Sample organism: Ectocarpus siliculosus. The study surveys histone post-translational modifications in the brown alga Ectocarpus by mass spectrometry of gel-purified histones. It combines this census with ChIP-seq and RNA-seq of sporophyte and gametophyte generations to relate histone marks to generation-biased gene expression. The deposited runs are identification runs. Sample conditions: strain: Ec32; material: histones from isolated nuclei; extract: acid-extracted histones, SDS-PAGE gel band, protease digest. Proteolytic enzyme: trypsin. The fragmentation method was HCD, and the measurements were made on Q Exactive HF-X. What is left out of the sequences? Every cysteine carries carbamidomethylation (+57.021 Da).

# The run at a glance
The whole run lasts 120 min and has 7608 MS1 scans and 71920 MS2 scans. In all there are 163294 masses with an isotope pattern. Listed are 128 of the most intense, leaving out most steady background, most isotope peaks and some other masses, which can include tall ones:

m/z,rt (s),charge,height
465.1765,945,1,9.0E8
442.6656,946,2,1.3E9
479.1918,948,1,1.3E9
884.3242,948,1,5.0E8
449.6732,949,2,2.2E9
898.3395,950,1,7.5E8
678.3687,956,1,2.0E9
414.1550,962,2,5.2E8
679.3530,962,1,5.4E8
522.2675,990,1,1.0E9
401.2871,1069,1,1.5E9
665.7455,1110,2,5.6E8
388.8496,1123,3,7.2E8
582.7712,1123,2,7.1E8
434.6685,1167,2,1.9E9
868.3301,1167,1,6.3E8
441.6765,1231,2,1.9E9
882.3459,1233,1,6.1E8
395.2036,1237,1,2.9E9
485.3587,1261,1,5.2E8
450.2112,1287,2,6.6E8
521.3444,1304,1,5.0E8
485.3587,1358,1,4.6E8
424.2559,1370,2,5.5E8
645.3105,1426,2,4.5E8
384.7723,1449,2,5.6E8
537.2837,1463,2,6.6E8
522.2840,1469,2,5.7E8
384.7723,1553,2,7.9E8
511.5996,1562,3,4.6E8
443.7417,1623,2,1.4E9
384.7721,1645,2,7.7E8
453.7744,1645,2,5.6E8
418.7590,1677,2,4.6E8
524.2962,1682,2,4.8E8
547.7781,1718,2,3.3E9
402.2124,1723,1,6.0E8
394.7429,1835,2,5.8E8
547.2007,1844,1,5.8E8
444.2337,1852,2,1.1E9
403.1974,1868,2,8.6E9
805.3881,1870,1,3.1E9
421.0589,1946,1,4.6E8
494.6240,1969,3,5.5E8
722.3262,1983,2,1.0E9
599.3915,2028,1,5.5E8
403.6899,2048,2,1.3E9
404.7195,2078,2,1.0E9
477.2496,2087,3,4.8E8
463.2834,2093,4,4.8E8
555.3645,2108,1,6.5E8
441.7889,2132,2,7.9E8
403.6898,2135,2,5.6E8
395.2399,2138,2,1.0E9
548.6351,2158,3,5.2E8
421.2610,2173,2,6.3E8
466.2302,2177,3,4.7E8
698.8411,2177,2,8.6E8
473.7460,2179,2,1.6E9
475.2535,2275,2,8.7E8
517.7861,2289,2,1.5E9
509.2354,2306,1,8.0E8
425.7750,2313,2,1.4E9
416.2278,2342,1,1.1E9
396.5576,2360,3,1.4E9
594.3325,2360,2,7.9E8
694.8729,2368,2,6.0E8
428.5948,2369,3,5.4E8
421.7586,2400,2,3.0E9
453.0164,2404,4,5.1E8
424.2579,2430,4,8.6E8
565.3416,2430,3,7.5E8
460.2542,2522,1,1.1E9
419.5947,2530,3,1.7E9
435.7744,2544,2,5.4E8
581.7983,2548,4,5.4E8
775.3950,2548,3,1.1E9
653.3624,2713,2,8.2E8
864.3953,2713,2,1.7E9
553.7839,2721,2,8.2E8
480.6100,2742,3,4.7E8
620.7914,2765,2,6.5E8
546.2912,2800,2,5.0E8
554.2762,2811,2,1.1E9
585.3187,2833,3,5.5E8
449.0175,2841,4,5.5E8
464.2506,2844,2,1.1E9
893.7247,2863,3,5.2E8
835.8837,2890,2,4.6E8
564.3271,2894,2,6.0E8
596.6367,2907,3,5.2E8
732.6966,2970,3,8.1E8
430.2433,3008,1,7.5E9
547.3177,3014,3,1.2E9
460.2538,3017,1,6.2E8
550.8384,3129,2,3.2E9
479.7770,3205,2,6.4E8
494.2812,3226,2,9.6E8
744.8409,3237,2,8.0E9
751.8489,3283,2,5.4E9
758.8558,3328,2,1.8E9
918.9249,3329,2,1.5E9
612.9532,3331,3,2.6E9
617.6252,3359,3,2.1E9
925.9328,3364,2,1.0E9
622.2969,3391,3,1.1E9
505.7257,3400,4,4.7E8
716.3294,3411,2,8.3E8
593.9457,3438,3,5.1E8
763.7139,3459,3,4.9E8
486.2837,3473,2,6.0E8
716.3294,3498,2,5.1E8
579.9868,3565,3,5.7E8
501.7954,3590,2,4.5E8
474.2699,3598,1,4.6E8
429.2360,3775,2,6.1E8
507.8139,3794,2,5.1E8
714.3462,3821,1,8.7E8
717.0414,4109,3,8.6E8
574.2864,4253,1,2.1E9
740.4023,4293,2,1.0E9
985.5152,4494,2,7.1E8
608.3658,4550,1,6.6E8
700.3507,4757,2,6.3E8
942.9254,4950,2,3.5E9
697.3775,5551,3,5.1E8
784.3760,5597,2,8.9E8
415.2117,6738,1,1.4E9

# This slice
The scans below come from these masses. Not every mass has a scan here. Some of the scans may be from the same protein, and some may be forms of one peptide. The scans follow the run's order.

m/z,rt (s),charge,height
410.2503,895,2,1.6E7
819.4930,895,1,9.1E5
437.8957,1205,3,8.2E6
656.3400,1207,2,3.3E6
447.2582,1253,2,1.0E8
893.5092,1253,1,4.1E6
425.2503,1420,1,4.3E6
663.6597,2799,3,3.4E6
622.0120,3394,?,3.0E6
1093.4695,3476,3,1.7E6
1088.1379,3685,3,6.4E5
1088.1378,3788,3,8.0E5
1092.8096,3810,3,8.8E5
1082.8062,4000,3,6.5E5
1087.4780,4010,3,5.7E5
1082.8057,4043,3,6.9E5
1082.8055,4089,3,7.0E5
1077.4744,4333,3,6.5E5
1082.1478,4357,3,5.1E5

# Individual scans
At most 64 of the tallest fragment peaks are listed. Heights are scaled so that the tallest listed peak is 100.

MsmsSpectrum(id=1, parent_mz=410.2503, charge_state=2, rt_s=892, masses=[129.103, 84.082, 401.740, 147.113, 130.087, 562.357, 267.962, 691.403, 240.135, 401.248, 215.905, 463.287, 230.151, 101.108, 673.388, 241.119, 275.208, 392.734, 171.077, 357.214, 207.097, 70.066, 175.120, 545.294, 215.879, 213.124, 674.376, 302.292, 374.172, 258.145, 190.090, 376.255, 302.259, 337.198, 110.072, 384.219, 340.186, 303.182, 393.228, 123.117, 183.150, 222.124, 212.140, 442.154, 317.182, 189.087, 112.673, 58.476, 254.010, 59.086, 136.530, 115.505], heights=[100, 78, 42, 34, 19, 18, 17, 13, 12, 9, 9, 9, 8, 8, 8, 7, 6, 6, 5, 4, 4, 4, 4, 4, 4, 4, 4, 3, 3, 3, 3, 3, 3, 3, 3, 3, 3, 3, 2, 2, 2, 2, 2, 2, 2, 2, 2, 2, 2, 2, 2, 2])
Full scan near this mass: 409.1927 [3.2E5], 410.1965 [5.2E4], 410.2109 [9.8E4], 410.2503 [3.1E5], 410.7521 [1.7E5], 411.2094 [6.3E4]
Peak identities:
y1 +K	147.11
y2 +K	275.21
y3 +T	376.26
y4 +S	463.29
y5 +V	562.36
y6 +E	691.40
b2 +KE	258.15
b3 +V	357.21
b5 +ST	545.29
b6 +K	673.39
b6^2	337.20
y1-H2O	129.10
y1-NH3	130.09
y6-NH3	674.38
b2-H2O	240.14
b2-NH3	241.12
b3-NH3	340.19
a1	101.11
a2	230.15
parent-H2O^2	401.25
parent-NH3^2	401.74
internal-ST-H2O	171.08
internal-ST	189.09
internal-STK	317.18
imm. K-NH3	84.08
Likeliest peptide: KEVSTKK
Chance of being right: 0.99
From: Elongation factor 1-alpha (EEF1A2, D7FZS6)

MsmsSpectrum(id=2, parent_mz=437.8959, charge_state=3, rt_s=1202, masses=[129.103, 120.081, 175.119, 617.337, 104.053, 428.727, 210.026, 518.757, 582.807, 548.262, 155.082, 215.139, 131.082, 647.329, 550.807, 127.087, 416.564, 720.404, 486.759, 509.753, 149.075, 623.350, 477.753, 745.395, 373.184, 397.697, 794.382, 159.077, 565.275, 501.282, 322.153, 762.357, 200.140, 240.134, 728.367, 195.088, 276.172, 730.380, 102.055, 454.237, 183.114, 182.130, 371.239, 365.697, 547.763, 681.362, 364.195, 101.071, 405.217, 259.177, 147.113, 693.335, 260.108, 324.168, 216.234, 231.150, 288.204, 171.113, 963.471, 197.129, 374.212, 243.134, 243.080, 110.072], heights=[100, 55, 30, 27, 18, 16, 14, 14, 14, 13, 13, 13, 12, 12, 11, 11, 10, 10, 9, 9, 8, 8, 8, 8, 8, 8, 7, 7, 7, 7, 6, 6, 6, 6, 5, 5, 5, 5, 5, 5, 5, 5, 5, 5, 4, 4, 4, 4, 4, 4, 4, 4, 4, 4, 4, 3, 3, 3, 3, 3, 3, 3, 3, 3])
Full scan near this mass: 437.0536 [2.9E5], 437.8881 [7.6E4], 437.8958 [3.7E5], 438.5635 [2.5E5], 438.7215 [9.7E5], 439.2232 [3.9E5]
Peak identities:
y1 +R	175.12
y4 +KM[+15.9949]D	565.28
y5 +Q	693.34
y6 +T	794.38
y6^2	397.70
y7^2 +I	454.24
y8^2 +E	518.76
y9^2 +K	582.81
b2 +FK	276.17
b3 +E	405.22
b6^2 +ITQ	374.21
y3-CH4SO	373.18
y4-CH4SO	501.28
y8-CH4SO^2	486.76
y8-H2O^2	509.75
y9-CH4SO^2	550.81
b6-NH3	730.38
b6-NH3^2	365.70
parent-CH4SO^3	416.56
imm. Q	101.07
imm. E	102.06
imm. M	104.05
imm. F	120.08
Likeliest peptide: FKEITQKM[+15.9949]DR
Chance of being right: 0.99
From: Elongation factor 1-alpha (EEF1A2, D7FZS6)

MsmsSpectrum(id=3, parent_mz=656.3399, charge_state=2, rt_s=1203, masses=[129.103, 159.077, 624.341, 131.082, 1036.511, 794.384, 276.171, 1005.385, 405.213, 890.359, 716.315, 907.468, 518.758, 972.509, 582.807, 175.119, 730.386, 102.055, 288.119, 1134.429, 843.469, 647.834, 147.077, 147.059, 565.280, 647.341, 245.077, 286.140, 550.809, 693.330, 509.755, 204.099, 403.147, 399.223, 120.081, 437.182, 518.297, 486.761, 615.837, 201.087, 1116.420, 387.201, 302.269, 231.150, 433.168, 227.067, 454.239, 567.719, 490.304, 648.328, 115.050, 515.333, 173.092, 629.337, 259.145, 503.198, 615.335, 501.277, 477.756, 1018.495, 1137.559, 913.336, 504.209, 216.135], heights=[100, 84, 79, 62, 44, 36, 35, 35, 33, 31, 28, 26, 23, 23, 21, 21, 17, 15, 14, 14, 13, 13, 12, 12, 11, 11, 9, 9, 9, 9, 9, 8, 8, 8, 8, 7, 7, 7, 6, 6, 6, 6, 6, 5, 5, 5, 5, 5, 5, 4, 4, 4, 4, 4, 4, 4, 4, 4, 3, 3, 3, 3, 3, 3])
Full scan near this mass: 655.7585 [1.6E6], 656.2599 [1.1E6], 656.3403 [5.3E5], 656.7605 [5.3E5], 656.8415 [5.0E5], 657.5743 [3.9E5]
The same neutral mass as scan 2, in a different charge state and at about the same time. Shared peaks include scan 2's b3, y1, y4, y5, y6, y7^2, y8^2 and y9^2.
Peak identities:
y1 +R	175.12
y3 +M[+15.9949]D	437.18
y4 +K	565.28
y5 +Q	693.33
y6 +T	794.38
y7 +I	907.47
y7^2	454.24
y8 +E	1036.51
y8^2	518.76
y9^2 +K	582.81
b2 +FK	276.17
b3 +E	405.21
b4 +I	518.30
b9	1137.56
y5-CH4SO	629.34
y6-CH4SO	730.39
y7-CH4SO	843.47
y8-CH4SO	972.51
y8-H2O	1018.50
y8-CH4SO^2	486.76
y8-H2O^2	509.76
y9-CH4SO^2	550.81
b2-NH3	259.15
b3-H2O	387.20
b4-NH3	501.28
a4	490.30
parent-CH4SO^2	624.34
parent-H2O^2	647.34
parent-NH3^2	647.83
imm. E	102.06
imm. F	120.08
Likeliest peptide: FKEITQKM[+15.9949]DR
Chance of being right: 0.99
From: Elongation factor 1-alpha (EEF1A2, D7FZS6)

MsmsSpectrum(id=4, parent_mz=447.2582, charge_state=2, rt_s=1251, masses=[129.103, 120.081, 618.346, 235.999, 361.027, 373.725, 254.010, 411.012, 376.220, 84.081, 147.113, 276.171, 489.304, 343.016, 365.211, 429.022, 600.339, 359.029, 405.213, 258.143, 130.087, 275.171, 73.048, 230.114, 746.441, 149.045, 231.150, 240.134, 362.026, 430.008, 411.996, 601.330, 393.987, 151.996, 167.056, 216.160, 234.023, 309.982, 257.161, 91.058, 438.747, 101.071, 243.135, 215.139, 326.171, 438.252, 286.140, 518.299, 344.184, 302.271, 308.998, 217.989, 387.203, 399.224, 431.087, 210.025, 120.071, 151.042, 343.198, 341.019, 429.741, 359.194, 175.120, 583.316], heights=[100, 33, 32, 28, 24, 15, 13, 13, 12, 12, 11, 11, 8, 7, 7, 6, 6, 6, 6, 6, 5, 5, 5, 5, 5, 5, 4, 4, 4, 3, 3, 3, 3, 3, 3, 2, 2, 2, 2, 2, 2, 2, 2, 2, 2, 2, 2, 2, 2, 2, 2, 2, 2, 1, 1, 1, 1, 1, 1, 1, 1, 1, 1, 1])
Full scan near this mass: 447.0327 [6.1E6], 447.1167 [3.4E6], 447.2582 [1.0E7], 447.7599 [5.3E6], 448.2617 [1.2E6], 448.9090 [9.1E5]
Compared with scan 3, the neutral mass is about 418.16 Da lighter. Recurring here: that scan's b2, b3 and b4. Moved by the same mass: scan 3's y4 to 147.11 (y1 here), y5 to 275.17 (y2 here), y6 to 376.22 (y3 here), y7 to 489.30 (y4 here), y8 to 618.35 (y5 here).
Peak identities:
y1 +K	147.11
y2 +Q	275.17
y3 +T	376.22
y4 +I	489.30
y5 +E	618.35
y6 +K	746.44
y6^2	373.73
b2 +FK	276.17
b3 +E	405.21
b4 +I	518.30
y1-H2O	129.10
y1-NH3	130.09
y2-H2O	257.16
y2-NH3	258.14
y3-NH3	359.19
y5-H2O	600.34
y6-NH3^2	365.21
b3-H2O	387.20
b5-H2O	601.33
parent-H2O^2	438.25
parent-NH3^2	438.75
internal-EIT-H2O	326.17
internal-ITQ	343.20
internal-EIT	344.18
imm. K-NH3	84.08
imm. Q	101.07
imm. F	120.08
Likeliest peptide: FKEITQK
Chance of being right: 0.99
From: Elongation factor 1-alpha (EEF1A2, D7FZS6)

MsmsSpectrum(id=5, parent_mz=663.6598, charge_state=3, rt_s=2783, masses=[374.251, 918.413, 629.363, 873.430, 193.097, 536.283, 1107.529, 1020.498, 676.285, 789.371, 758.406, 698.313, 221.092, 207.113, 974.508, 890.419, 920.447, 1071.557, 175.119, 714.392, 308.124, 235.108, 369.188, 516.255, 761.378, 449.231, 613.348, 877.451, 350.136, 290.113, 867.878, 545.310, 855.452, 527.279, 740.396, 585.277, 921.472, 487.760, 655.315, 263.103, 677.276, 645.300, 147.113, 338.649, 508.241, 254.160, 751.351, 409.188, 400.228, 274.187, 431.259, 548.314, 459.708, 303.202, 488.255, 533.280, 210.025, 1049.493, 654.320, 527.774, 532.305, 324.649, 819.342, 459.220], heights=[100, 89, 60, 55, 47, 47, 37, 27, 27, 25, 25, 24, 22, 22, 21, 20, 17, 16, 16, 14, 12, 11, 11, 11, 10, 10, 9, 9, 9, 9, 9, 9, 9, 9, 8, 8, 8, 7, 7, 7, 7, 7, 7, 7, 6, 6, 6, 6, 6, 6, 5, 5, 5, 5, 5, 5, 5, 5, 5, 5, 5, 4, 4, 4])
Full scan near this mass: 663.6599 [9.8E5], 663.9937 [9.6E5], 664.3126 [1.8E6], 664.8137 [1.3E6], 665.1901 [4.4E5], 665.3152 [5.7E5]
Peak identities: no assignments
Likeliest peptide: none found
Some peaks fit a peptide that may have been co-isolated: GYSFDEPTGAGVK [z=2] - y1 147.11, b2 221.09, y3 303.20, b3 308.12, y5 431.26, y7 629.36, y8 758.41, y9 873.43, y10 1020.50, y11 1107.53

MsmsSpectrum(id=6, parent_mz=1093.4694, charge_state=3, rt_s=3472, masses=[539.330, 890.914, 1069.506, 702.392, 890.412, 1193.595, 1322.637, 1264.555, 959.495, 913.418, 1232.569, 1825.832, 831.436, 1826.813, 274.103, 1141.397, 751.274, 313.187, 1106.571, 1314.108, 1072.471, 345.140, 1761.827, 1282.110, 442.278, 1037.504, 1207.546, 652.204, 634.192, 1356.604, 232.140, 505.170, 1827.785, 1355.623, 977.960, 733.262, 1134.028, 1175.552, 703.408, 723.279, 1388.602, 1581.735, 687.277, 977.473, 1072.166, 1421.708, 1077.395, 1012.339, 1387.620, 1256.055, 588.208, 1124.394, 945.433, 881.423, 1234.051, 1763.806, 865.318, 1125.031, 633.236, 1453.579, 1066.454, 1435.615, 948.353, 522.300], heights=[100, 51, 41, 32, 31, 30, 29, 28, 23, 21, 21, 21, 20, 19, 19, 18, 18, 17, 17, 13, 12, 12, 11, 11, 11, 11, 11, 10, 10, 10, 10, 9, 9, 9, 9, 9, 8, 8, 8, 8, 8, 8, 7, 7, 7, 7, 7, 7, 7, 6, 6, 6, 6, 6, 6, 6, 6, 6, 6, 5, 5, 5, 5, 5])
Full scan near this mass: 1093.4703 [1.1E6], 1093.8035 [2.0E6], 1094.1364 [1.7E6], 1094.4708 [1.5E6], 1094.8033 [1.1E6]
Peak identities:
y2 +GR	232.14
y4 +PL	442.28
y5 +P	539.33
y6 +Y	702.39
y7 +E	831.44
y8 +Q	959.50
y9 +F	1106.57
y10 +S	1193.60
y11 +E	1322.64
y12 +V	1421.71
y13 +C	1581.74
y15 +PM[+15.9949]	1825.83
y15^2	913.42
y16^2 +K	977.47
y18^2 +PS	1069.51
y19^2 +E	1134.03
y23^2	1387.62
b3 +TGD	274.10
b4 +A	345.14
b5 +C	505.17
b10	1141.40
b13 +PSK	1453.58
y5-NH3	522.30
y15-CH4SO	1761.83
y15-CH4SO^2	881.42
y18-CH4SO^2	1037.50
y19-H2O^2	1125.03
y23-CH4SO^2	1355.62
internal-PSK	313.19
internal-PM[+15.9949]CVE	633.24
Likeliest peptide: TGDACM[+31.9898]VNMEPSKPM[+15.9949]CVESFQEYPPLGR
Chance of being right: 0.45
Could also be: TGDACMVNM[+31.9898]EPSKPM[+15.9949]CVESFQEYPPLGR (confidence 0.40)
The fragments leave the site open.
From: Elongation factor 1-alpha (EEF1A2, D7FZS6)

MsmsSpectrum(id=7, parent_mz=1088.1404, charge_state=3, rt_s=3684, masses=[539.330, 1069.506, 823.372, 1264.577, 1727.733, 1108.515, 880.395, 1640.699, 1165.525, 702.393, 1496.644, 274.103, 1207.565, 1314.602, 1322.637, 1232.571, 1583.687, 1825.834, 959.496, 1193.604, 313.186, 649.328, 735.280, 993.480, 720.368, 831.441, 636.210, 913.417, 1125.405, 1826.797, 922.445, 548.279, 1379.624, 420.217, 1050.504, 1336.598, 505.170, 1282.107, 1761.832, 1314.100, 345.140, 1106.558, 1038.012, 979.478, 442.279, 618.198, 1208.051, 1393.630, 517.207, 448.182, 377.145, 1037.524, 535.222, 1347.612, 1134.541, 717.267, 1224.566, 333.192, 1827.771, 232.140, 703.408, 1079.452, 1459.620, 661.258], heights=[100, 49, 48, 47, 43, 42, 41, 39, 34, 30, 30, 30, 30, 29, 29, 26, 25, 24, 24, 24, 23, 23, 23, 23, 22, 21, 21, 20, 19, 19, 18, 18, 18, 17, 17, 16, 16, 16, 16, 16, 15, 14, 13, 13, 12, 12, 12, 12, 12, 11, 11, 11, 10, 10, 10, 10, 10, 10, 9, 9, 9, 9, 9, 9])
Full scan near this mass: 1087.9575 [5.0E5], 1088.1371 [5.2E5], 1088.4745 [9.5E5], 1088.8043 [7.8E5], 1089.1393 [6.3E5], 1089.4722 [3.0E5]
Peak identities:
y2 +GR	232.14
y4 +PL	442.28
y5 +P	539.33
y6 +Y	702.39
y7 +E	831.44
y8 +Q	959.50
y9 +F	1106.56
y10 +S	1193.60
y11 +E	1322.64
y15	1825.83
y15^2	913.42
y18^2 +PSK	1069.51
y20^2 +M[+15.9949]E	1207.57
y21^2 +N	1264.58
y22^2 +V	1314.10
y23^2 +M	1379.62
b3 +TGD	274.10
b4 +A	345.14
b5 +C	505.17
b6 +M	636.21
b7 +V	735.28
b10 +NM[+15.9949]E	1125.41
b25^2	1459.62
y15-CH4SO	1761.83
y21-CH4SO^2	1232.57
y22-CH4SO^2	1282.11
b6-H2O	618.20
b7-H2O	717.27
internal-PSK	313.19
y22^2 13C	1314.60
Likeliest peptide: TGDACMVNM[+15.9949]EPSKPM[+15.9949]CVESFQEYPPLGR
Chance of being right: 0.99
From: Elongation factor 1-alpha (EEF1A2, D7FZS6)

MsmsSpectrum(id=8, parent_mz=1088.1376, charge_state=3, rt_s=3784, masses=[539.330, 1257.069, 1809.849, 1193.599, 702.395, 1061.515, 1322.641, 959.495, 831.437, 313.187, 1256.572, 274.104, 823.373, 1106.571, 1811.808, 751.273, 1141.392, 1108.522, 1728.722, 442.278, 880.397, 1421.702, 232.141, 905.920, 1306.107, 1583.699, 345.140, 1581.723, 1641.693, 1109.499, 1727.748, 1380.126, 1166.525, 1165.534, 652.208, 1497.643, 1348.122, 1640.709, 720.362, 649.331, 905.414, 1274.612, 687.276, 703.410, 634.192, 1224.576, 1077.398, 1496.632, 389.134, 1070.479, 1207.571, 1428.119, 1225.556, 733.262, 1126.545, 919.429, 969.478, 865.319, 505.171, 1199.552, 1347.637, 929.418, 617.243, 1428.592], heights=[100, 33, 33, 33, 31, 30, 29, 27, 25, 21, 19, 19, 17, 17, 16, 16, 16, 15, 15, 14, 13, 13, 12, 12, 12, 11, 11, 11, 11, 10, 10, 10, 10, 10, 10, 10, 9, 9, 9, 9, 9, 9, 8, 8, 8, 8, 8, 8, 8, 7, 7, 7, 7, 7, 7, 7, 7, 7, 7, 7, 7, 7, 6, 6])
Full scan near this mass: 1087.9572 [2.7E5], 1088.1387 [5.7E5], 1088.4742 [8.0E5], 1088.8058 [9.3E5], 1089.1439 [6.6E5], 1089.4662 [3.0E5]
The same precursor as scan 7, but 2 min later. A modification may sit on another residue here, which would move the fragments between the two sites. Recurring here: scan 7's y4, y5, y6, y7, y8, y9, y10 and y11.
Peak identities:
y2 +GR	232.14
y4 +PL	442.28
y5 +P	539.33
y6 +Y	702.40
y7 +E	831.44
y8 +Q	959.50
y9 +F	1106.57
y10 +S	1193.60
y11 +E	1322.64
y12 +V	1421.70
y13 +C	1581.72
y15 +PM	1809.85
y15^2	905.41
y16^2 +K	969.48
y18^2 +PS	1061.52
y20^2 +M[+15.9949]E	1199.55
y21^2 +N	1256.57
y22^2 +V	1306.11
b3 +TGD	274.10
b4 +A	345.14
b5 +C	505.17
b6 +M[+15.9949]	652.21
b7 +V	751.27
b8 +N	865.32
b10 +M[+15.9949]E	1141.39
y21-CH4SO^2	1224.58
b6-H2O	634.19
b7-CH4SO	687.28
b7-H2O	733.26
b10-CH4SO	1077.40
internal-PSK	313.19
internal-PMC	389.13
internal-PMCVE	617.24
y15^2 13C	905.92
y21^2 13C	1257.07
Likeliest peptide: TGDACM[+15.9949]VNM[+15.9949]EPSKPMCVESFQEYPPLGR
Chance of being right: 0.99
From: Elongation factor 1-alpha (EEF1A2, D7FZS6)

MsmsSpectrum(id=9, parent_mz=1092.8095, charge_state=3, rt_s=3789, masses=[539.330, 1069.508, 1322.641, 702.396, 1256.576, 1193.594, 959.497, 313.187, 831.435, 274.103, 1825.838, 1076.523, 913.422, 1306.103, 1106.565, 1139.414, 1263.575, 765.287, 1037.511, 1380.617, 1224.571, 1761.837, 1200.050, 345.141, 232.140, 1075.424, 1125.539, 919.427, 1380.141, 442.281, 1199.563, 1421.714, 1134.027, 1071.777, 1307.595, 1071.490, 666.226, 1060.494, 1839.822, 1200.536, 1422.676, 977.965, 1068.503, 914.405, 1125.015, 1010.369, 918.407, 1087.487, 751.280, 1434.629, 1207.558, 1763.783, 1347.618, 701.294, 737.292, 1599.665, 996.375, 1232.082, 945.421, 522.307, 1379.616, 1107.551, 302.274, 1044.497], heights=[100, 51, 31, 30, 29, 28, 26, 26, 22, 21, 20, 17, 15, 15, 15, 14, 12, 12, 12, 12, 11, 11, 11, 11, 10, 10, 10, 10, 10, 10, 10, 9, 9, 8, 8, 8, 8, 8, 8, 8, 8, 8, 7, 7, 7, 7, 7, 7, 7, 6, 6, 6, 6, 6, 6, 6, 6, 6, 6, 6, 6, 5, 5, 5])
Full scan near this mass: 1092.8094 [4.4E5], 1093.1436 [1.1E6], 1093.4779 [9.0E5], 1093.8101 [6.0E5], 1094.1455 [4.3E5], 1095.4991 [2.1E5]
Compared with scan 7, this peptide measures about 14.01 Da heavier. Shared peaks include that scan's y8, y9, y10, y11, y15, y15^2, y18^2 and y23^2. Moved by the same mass: scan 7's b10 to 1139.41.
Peak identities:
y2 +GR	232.14
y4 +PL	442.28
y5 +P	539.33
y6 +Y	702.40
y7 +E	831.44
y8 +Q	959.50
y9 +F	1106.57
y10 +S	1193.59
y11 +E	1322.64
y12 +V	1421.71
y15 +PM[+15.9949]C	1825.84
y15^2	913.42
y18^2 +PSK	1069.51
y19^2 +E	1134.03
y20^2 +M	1199.56
y21^2 +N	1256.58
y22^2 +V	1306.10
y23^2 +M[+15.9949]	1379.62
b6	666.23
b7 +V	765.29
b9 +NM	1010.37
b10 +E	1139.41
y5-NH3	522.31
y15-CH4SO	1761.84
y18-CH4SO^2	1037.51
y18-H2O^2	1060.49
y19-H2O^2	1125.02
y21-CH4SO^2	1224.57
y23-CH4SO^2	1347.62
b7-CH4SO	701.29
b10-CH4SO	1075.42
internal-PSK	313.19
Likeliest peptide: TGD[+14.0157]ACM[+15.9949]VNMEPSKPM[+15.9949]CVESFQEYPPLGR
Chance of being right: 0.75
Could also be: TGDACM[+15.9949]VNMEPSK[+14.0157]PM[+15.9949]CVESFQEYPPLGR (confidence 0.20)
The fragments leave the site open.
From: Elongation factor 1-alpha (EEF1A2, D7FZS6)

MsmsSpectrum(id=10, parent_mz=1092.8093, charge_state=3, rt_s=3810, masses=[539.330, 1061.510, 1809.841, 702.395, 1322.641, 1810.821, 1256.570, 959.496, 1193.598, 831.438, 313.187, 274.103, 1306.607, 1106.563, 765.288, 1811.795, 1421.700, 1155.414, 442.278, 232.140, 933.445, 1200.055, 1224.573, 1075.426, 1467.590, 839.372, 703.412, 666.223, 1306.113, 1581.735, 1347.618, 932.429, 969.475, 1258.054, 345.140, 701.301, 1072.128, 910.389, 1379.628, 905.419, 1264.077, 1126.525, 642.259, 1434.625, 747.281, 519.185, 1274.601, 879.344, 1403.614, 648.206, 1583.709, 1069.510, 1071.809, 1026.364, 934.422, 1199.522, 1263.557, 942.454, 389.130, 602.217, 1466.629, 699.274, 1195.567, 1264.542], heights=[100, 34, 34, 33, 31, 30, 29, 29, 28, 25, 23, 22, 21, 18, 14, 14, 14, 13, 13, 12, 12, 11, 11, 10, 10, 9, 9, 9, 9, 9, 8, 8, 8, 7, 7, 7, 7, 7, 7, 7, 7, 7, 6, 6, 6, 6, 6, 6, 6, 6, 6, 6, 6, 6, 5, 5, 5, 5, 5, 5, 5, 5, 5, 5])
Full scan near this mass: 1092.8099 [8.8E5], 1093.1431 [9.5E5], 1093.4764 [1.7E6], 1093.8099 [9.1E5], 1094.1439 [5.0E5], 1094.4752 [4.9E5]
Relative to scan 7, the neutral mass is about 14.01 Da heavier. The peaks in common include that scan's y5, y6, y7, y8, y9, y10, y11 and y23^2. Shifted by that mass: that scan's b5 to 519.19.
Peak identities:
y2 +GR	232.14
y4 +PL	442.28
y5 +P	539.33
y6 +Y	702.40
y7 +E	831.44
y8 +Q	959.50
y9 +F	1106.56
y10 +S	1193.60
y11 +E	1322.64
y12 +V	1421.70
y13 +C	1581.74
y15 +PM	1809.84
y15^2	905.42
y16^2 +K	969.48
y18^2 +PS	1061.51
y21^2 +NM[+15.9949]E	1256.57
y22^2 +V	1306.11
y23^2 +M[+15.9949]	1379.63
b5	519.19
b6 +M[+15.9949]	666.22
b7 +V	765.29
b8 +N	879.34
b9 +M[+15.9949]	1026.36
b10 +E	1155.41
b13 +PSK	1467.59
y21-CH4SO^2	1224.57
y23-CH4SO^2	1347.62
b6-H2O	648.21
b7-H2O	747.28
internal-PSK	313.19
internal-PMC	389.13
y22^2 13C	1306.61
Likeliest peptide: TGD[+14.0157]ACM[+15.9949]VNM[+15.9949]EPSKPMCVESFQEYPPLGR
Chance of being right: 0.99
From: Elongation factor 1-alpha (EEF1A2, D7FZS6)

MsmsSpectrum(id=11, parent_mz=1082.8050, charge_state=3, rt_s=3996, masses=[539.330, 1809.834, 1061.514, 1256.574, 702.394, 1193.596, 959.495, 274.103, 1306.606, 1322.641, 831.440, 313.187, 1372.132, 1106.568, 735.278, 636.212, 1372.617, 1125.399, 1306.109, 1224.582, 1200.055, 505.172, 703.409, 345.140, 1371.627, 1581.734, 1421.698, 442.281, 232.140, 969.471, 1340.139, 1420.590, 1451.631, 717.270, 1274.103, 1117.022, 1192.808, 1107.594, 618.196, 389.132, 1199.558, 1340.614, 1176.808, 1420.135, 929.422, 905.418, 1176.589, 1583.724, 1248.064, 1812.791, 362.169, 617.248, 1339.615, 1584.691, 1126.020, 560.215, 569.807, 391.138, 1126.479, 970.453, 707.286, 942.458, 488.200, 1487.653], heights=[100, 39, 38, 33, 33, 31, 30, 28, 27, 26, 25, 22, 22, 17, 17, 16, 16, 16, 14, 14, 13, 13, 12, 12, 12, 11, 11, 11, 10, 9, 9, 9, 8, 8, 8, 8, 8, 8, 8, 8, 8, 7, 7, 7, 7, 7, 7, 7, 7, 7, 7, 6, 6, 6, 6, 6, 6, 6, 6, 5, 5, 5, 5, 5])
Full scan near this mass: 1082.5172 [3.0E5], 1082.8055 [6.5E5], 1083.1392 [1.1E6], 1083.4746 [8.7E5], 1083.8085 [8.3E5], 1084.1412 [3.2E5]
Compared with scan 8, this peptide measures about 16.00 Da lighter. Recurring here: scan 8's y13, y15, y15^2, y16^2, y18^2, y20^2, y21^2 and y22^2. Moved by the same mass: scan 8's b6 to 636.21, b7 to 735.28, b10 to 1125.40.
Peak identities:
y2 +GR	232.14
y4 +PL	442.28
y5 +P	539.33
y6 +Y	702.39
y7 +E	831.44
y8 +Q	959.50
y9 +F	1106.57
y10 +S	1193.60
y11 +E	1322.64
y12 +V	1421.70
y13 +C	1581.73
y15 +PM	1809.83
y15^2	905.42
y16^2 +K	969.47
y18^2 +PS	1061.51
y19^2 +E	1126.02
y20^2 +M[+15.9949]	1199.56
y21^2 +N	1256.57
y22^2 +V	1306.11
y23^2 +M	1371.63
y24^2 +C	1451.63
b3 +TGD	274.10
b4 +A	345.14
b5 +C	505.17
b6 +M	636.21
b7 +V	735.28
b10 +NM[+15.9949]E	1125.40
y8-NH3	942.46
y10-NH3	1176.59
y19-H2O^2	1117.02
y21-NH3^2	1248.06
y22-CH4SO^2	1274.10
b6-H2O	618.20
b7-H2O	717.27
a7	707.29
internal-PSK	313.19
internal-PMC	389.13
internal-PMCV	488.20
y20^2 13C	1200.06
y22^2 13C	1306.61
y23^2 13C	1372.13
Likeliest peptide: TGDACMVNM[+15.9949]EPSKPMCVESFQEYPPLGR
Chance of being right: 0.99
From: Elongation factor 1-alpha (EEF1A2, D7FZS6)

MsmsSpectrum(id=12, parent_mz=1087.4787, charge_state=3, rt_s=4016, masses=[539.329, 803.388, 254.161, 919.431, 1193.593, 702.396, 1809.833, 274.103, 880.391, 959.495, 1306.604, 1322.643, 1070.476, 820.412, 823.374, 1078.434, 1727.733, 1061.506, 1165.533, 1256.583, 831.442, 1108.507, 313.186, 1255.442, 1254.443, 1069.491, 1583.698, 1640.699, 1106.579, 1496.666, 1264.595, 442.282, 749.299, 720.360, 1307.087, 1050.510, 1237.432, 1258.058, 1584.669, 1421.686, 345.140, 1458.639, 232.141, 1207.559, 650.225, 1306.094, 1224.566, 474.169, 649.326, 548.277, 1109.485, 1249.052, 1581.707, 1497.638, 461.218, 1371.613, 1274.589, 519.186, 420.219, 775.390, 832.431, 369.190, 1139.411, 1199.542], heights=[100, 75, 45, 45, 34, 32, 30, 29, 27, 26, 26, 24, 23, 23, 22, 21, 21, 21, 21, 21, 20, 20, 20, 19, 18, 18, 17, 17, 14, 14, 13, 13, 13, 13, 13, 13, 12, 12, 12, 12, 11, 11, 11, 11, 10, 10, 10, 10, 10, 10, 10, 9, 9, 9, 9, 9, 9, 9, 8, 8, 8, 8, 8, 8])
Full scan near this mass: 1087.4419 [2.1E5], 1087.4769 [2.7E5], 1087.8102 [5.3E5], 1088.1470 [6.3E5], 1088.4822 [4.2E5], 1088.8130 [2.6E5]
Compared with scan 10, this peptide measures about 15.99 Da lighter. Shared peaks include scan 10's y10, y11, y12, y13, y15, y18^2, y21^2 and y22^2. Moved by the same mass, divided by the ion's charge: that scan's b6 to 650.23, b7 to 749.30, b10 to 1139.41, y23^2 to 1371.61.
Peak identities:
y2 +GR	232.14
y4 +PL	442.28
y5 +P	539.33
y6 +Y	702.40
y7 +E	831.44
y8 +Q	959.50
y9 +F	1106.58
y10 +S	1193.59
y11 +E	1322.64
y12 +V	1421.69
y13 +C	1581.71
y15 +PM	1809.83
y18^2 +PSK	1061.51
y20^2 +M[+15.9949]E	1199.54
y21^2 +N	1256.58
y22^2 +V	1306.09
y23^2 +M	1371.61
b5	519.19
b6 +M	650.23
b7 +V	749.30
b10 +NM[+15.9949]E	1139.41
y21-CH4SO^2	1224.57
internal-PSK	313.19
y22^2 13C	1306.60
Likeliest peptide: TGD[+14.0157]ACMVNM[+15.9949]EPSKPMCVESFQEYPPLGR
Chance of being right: 0.98
From: Elongation factor 1-alpha (EEF1A2, D7FZS6)

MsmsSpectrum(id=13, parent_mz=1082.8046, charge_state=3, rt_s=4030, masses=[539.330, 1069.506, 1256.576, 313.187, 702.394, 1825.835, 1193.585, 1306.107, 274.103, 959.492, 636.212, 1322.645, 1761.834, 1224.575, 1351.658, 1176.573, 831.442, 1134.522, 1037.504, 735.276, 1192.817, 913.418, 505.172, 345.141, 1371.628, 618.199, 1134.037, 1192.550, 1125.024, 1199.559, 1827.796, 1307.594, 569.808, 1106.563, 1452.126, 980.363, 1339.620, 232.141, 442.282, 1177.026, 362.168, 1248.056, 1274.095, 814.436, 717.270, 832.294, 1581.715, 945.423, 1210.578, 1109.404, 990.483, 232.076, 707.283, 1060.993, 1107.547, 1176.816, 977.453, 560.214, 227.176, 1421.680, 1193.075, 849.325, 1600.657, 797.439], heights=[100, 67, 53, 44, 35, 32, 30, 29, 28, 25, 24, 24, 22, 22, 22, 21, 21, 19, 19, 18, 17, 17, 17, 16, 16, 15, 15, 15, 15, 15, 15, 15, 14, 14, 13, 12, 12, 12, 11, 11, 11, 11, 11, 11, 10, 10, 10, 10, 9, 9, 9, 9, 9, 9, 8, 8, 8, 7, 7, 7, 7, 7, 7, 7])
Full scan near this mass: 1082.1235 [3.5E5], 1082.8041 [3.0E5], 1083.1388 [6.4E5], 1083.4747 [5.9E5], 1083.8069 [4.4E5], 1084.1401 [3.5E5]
Same precursor as scan 11. A modification may sit on another residue here, which would move the fragments between the two sites. Shared peaks include that scan's y10, y11, y12, y13, y20^2, y21^2, y22^2 and y23^2.
Peak identities:
y2 +GR	232.14
y4 +PL	442.28
y5 +P	539.33
y6 +Y	702.39
y7 +E	831.44
y8 +Q	959.49
y9 +F	1106.56
y10 +S	1193.59
y11 +E	1322.65
y12 +V	1421.68
y13 +C	1581.72
y15 +PM[+15.9949]	1825.84
y15^2	913.42
y16^2 +K	977.45
y18^2 +PS	1069.51
y19^2 +E	1134.04
y20^2 +M	1199.56
y21^2 +N	1256.58
y22^2 +V	1306.11
y23^2 +M	1371.63
b3 +TGD	274.10
b4 +A	345.14
b5 +C	505.17
b6 +M	636.21
b7 +V	735.28
b8 +N	849.33
b9 +M	980.36
b10 +E	1109.40
y10-NH3	1176.57
y15-CH4SO	1761.83
y18-CH4SO^2	1037.50
y18-NH3^2	1060.99
y19-H2O^2	1125.02
y21-CH4SO^2	1224.58
y21-NH3^2	1248.06
y23-CH4SO^2	1339.62
b6-H2O	618.20
b7-H2O	717.27
b8-NH3	832.29
a7	707.28
internal-AC	232.08
internal-PSK	313.19
Likeliest peptide: TGDACMVNMEPSKPM[+15.9949]CVESFQEYPPLGR
Chance of being right: 0.99
From: Elongation factor 1-alpha (EEF1A2, D7FZS6)

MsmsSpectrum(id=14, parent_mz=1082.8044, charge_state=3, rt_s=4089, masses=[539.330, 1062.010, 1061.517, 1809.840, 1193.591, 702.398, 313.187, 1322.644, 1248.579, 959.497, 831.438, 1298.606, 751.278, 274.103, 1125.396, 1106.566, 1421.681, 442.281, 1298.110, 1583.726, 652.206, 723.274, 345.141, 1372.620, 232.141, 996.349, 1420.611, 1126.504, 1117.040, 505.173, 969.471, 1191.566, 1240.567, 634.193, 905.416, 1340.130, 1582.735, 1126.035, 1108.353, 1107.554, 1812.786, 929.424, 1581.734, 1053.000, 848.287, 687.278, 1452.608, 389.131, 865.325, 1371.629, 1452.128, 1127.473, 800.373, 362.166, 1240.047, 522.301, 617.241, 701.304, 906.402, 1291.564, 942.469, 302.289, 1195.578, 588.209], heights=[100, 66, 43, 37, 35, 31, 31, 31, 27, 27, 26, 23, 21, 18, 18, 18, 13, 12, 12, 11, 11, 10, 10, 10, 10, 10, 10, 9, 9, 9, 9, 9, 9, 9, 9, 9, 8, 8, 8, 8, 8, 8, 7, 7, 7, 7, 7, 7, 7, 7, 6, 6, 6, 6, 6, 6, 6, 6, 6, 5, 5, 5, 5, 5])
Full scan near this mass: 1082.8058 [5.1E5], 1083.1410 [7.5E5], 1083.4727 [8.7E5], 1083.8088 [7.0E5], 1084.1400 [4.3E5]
Same precursor as scan 13. A modification may sit on another residue here, which would move the fragments between the two sites. Shared peaks include that scan's y6, y7, y8, y9, y10, y11, y13 and y23^2.
Peak identities:
y2 +GR	232.14
y4 +PL	442.28
y5 +P	539.33
y6 +Y	702.40
y7 +E	831.44
y8 +Q	959.50
y9 +F	1106.57
y10 +S	1193.59
y11 +E	1322.64
y13 +CV	1581.73
y15 +PM	1809.84
y15^2	905.42
y16^2 +K	969.47
y18^2 +PS	1061.52
y19^2 +E	1126.04
y20^2 +M	1191.57
y21^2 +N	1248.58
y22^2 +V	1298.11
y23^2 +M[+15.9949]	1371.63
b3 +TGD	274.10
b4 +A	345.14
b5 +C	505.17
b6 +M[+15.9949]	652.21
b7 +V	751.28
b8 +N	865.33
b9 +M	996.35
b10 +E	1125.40
y5-NH3	522.30
y8-NH3	942.47
y18-NH3^2	1053.00
y19-H2O^2	1117.04
y21-NH3^2	1240.05
b6-CH4SO	588.21
b6-H2O	634.19
b7-CH4SO	687.28
b8-NH3	848.29
internal-PSK	313.19
internal-PMC	389.13
internal-PMCVE	617.24
y22^2 13C	1298.61
y13 13C	1582.74
y13 13C2	1583.73
Likeliest peptide: TGDACM[+15.9949]VNMEPSKPMCVESFQEYPPLGR
Chance of being right: 0.99
From: Elongation factor 1-alpha (EEF1A2, D7FZS6)

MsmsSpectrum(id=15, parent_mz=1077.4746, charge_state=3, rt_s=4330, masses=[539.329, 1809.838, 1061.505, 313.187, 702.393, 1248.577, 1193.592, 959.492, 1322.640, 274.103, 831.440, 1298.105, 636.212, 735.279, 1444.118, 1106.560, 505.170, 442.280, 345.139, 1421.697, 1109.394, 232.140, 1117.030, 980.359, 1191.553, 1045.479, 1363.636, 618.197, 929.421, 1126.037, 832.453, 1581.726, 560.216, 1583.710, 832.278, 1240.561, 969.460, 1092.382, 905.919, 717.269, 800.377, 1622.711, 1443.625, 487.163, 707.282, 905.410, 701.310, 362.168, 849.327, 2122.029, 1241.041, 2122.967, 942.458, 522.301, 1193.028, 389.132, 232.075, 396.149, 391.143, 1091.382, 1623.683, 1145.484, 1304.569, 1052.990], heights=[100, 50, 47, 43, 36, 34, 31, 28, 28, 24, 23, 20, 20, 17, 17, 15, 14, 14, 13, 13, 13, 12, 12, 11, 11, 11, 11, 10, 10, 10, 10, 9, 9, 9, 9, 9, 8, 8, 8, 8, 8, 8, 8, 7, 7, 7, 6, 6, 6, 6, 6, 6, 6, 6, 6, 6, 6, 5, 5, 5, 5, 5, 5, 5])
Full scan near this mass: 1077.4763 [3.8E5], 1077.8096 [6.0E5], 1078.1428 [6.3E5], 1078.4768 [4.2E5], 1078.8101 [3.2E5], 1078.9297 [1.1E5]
Relative to scan 14, the neutral mass is about 15.99 Da lighter. The peaks in common include scan 14's y15, y15^2, y16^2, y18^2, y19^2, y20^2, y21^2 and y22^2. Shifted by that mass: scan 14's b6 to 636.21, b7 to 735.28, b8 to 849.33, b9 to 980.36, b10 to 1109.39.
Peak identities:
y2 +GR	232.14
y4 +PL	442.28
y5 +P	539.33
y6 +Y	702.39
y7 +E	831.44
y8 +Q	959.49
y9 +F	1106.56
y10 +S	1193.59
y11 +E	1322.64
y12 +V	1421.70
y13 +C	1581.73
y15 +PM	1809.84
y15^2	905.41
y16^2 +K	969.46
y18 +PS	2122.03
y18^2	1061.51
y19^2 +E	1126.04
y20^2 +M	1191.55
y21^2 +N	1248.58
y22^2 +V	1298.11
y23^2 +M	1363.64
b3 +TGD	274.10
b4 +A	345.14
b5 +C	505.17
b6 +M	636.21
b7 +V	735.28
b8 +N	849.33
b9 +M	980.36
b10 +E	1109.39
b25^2	1443.63
y5-NH3	522.30
y8-NH3	942.46
y18-NH3^2	1052.99
y19-H2O^2	1117.03
b5-H2O	487.16
b6-H2O	618.20
b7-H2O	717.27
b10-H2O	1091.38
b10-NH3	1092.38
a7	707.28
internal-AC	232.08
internal-PSK	313.19
internal-PMC	389.13
internal-CMV	391.14
internal-PSKPMC	701.31
y15^2 13C	905.92
b25^2 13C	1444.12
Likeliest peptide: TGDACMVNMEPSKPMCVESFQEYPPLGR
Chance of being right: 0.99
From: Elongation factor 1-alpha (EEF1A2, D7FZS6)

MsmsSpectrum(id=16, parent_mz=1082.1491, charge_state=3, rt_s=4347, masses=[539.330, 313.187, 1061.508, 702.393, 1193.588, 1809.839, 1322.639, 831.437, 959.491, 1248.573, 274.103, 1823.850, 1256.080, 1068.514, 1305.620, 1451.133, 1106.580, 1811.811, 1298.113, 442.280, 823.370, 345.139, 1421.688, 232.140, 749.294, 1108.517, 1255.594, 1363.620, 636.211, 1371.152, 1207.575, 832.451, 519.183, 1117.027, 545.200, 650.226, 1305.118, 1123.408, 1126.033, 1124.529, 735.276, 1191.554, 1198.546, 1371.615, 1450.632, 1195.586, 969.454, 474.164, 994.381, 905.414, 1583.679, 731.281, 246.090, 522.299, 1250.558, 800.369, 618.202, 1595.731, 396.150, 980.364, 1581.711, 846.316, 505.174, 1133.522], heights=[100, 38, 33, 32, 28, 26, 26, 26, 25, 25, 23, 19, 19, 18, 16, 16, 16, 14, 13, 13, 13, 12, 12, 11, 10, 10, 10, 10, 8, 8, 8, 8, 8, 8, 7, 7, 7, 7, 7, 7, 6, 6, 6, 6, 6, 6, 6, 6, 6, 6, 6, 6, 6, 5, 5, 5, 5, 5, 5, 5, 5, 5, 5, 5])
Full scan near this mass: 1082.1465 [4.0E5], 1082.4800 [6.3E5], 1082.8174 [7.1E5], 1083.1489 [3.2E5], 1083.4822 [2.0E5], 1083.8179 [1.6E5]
Against scan 15, the neutral mass is about 14.02 Da heavier. Recurring here: scan 15's y8, y9, y10, y11, y12, y13, y15 and y15^2. Shifted by that mass, divided by the ion's charge: scan 15's b25^2 to 1450.63, y18^2 to 1068.51, y20^2 to 1198.55, y21^2 to 1255.59, y22^2 to 1305.12.
Peak identities:
y2 +GR	232.14
y4 +PL	442.28
y5 +P	539.33
y6 +Y	702.39
y7 +E	831.44
y8 +Q	959.49
y9 +F	1106.58
y10 +S	1193.59
y11 +E	1322.64
y12 +V	1421.69
y13 +C	1581.71
y15 +PM	1809.84
y15^2	905.41
y18^2 +PSK[+14.0157]	1068.51
y20^2 +ME	1198.55
y21^2 +N	1255.59
y22^2 +V	1305.12
b3 +TGD	274.10
b4 +A	345.14
b5 +C	505.17
b6 +M	636.21
b7 +V	735.28
b9 +NM	980.36
b25^2	1450.63
y5-NH3	522.30
y11-NH3	1305.62
y19-NH3^2	1124.53
b6-H2O	618.20
internal-NM	246.09
b25^2 13C	1451.13
Likeliest peptide: TGDACMVNMEPSK[+14.0157]PMCVESFQEYPPLGR
Chance of being right: 0.95
From: Elongation factor 1-alpha (EEF1A2, D7FZS6)

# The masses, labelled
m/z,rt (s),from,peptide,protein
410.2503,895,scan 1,KEVSTKK,EEF1A2
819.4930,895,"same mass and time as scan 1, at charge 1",KEVSTKK,EEF1A2
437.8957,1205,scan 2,FKEITQKM[+15.9949]DR,EEF1A2
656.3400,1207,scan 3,FKEITQKM[+15.9949]DR,EEF1A2
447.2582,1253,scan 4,FKEITQK,EEF1A2
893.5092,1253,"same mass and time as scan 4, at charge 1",FKEITQK,EEF1A2
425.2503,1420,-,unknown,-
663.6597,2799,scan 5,unknown,-
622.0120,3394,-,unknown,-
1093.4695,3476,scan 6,TGDACM[+31.9898]VNMEPSKPM[+15.9949]CVESFQEYPPLGR (site uncertain),EEF1A2
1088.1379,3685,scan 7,TGDACMVNM[+15.9949]EPSKPM[+15.9949]CVESFQEYPPLGR,EEF1A2
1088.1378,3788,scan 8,TGDACM[+15.9949]VNM[+15.9949]EPSKPMCVESFQEYPPLGR,EEF1A2
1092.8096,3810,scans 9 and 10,TGD[+14.0157]ACM[+15.9949]VNM[+15.9949]EPSKPMCVESFQEYPPLGR,EEF1A2
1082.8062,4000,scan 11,TGDACMVNM[+15.9949]EPSKPMCVESFQEYPPLGR,EEF1A2
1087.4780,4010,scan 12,TGD[+14.0157]ACMVNM[+15.9949]EPSKPMCVESFQEYPPLGR,EEF1A2
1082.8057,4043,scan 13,TGDACMVNMEPSKPM[+15.9949]CVESFQEYPPLGR,EEF1A2
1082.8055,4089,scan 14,TGDACM[+15.9949]VNMEPSKPMCVESFQEYPPLGR,EEF1A2
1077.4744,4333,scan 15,TGDACMVNMEPSKPMCVESFQEYPPLGR,EEF1A2
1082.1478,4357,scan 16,TGDACMVNMEPSK[+14.0157]PMCVESFQEYPPLGR,EEF1A2

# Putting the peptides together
- Scans 1, 2, 3, 4, 6, 7, 8, 9, 10, 11, 12, 13, 14, 15 and 16: 4 peptides of Elongation factor 1-alpha (EEF1A2, D7FZS6). These scans cover residues 360-369, 384-411 and 432-438 of its 440 residues.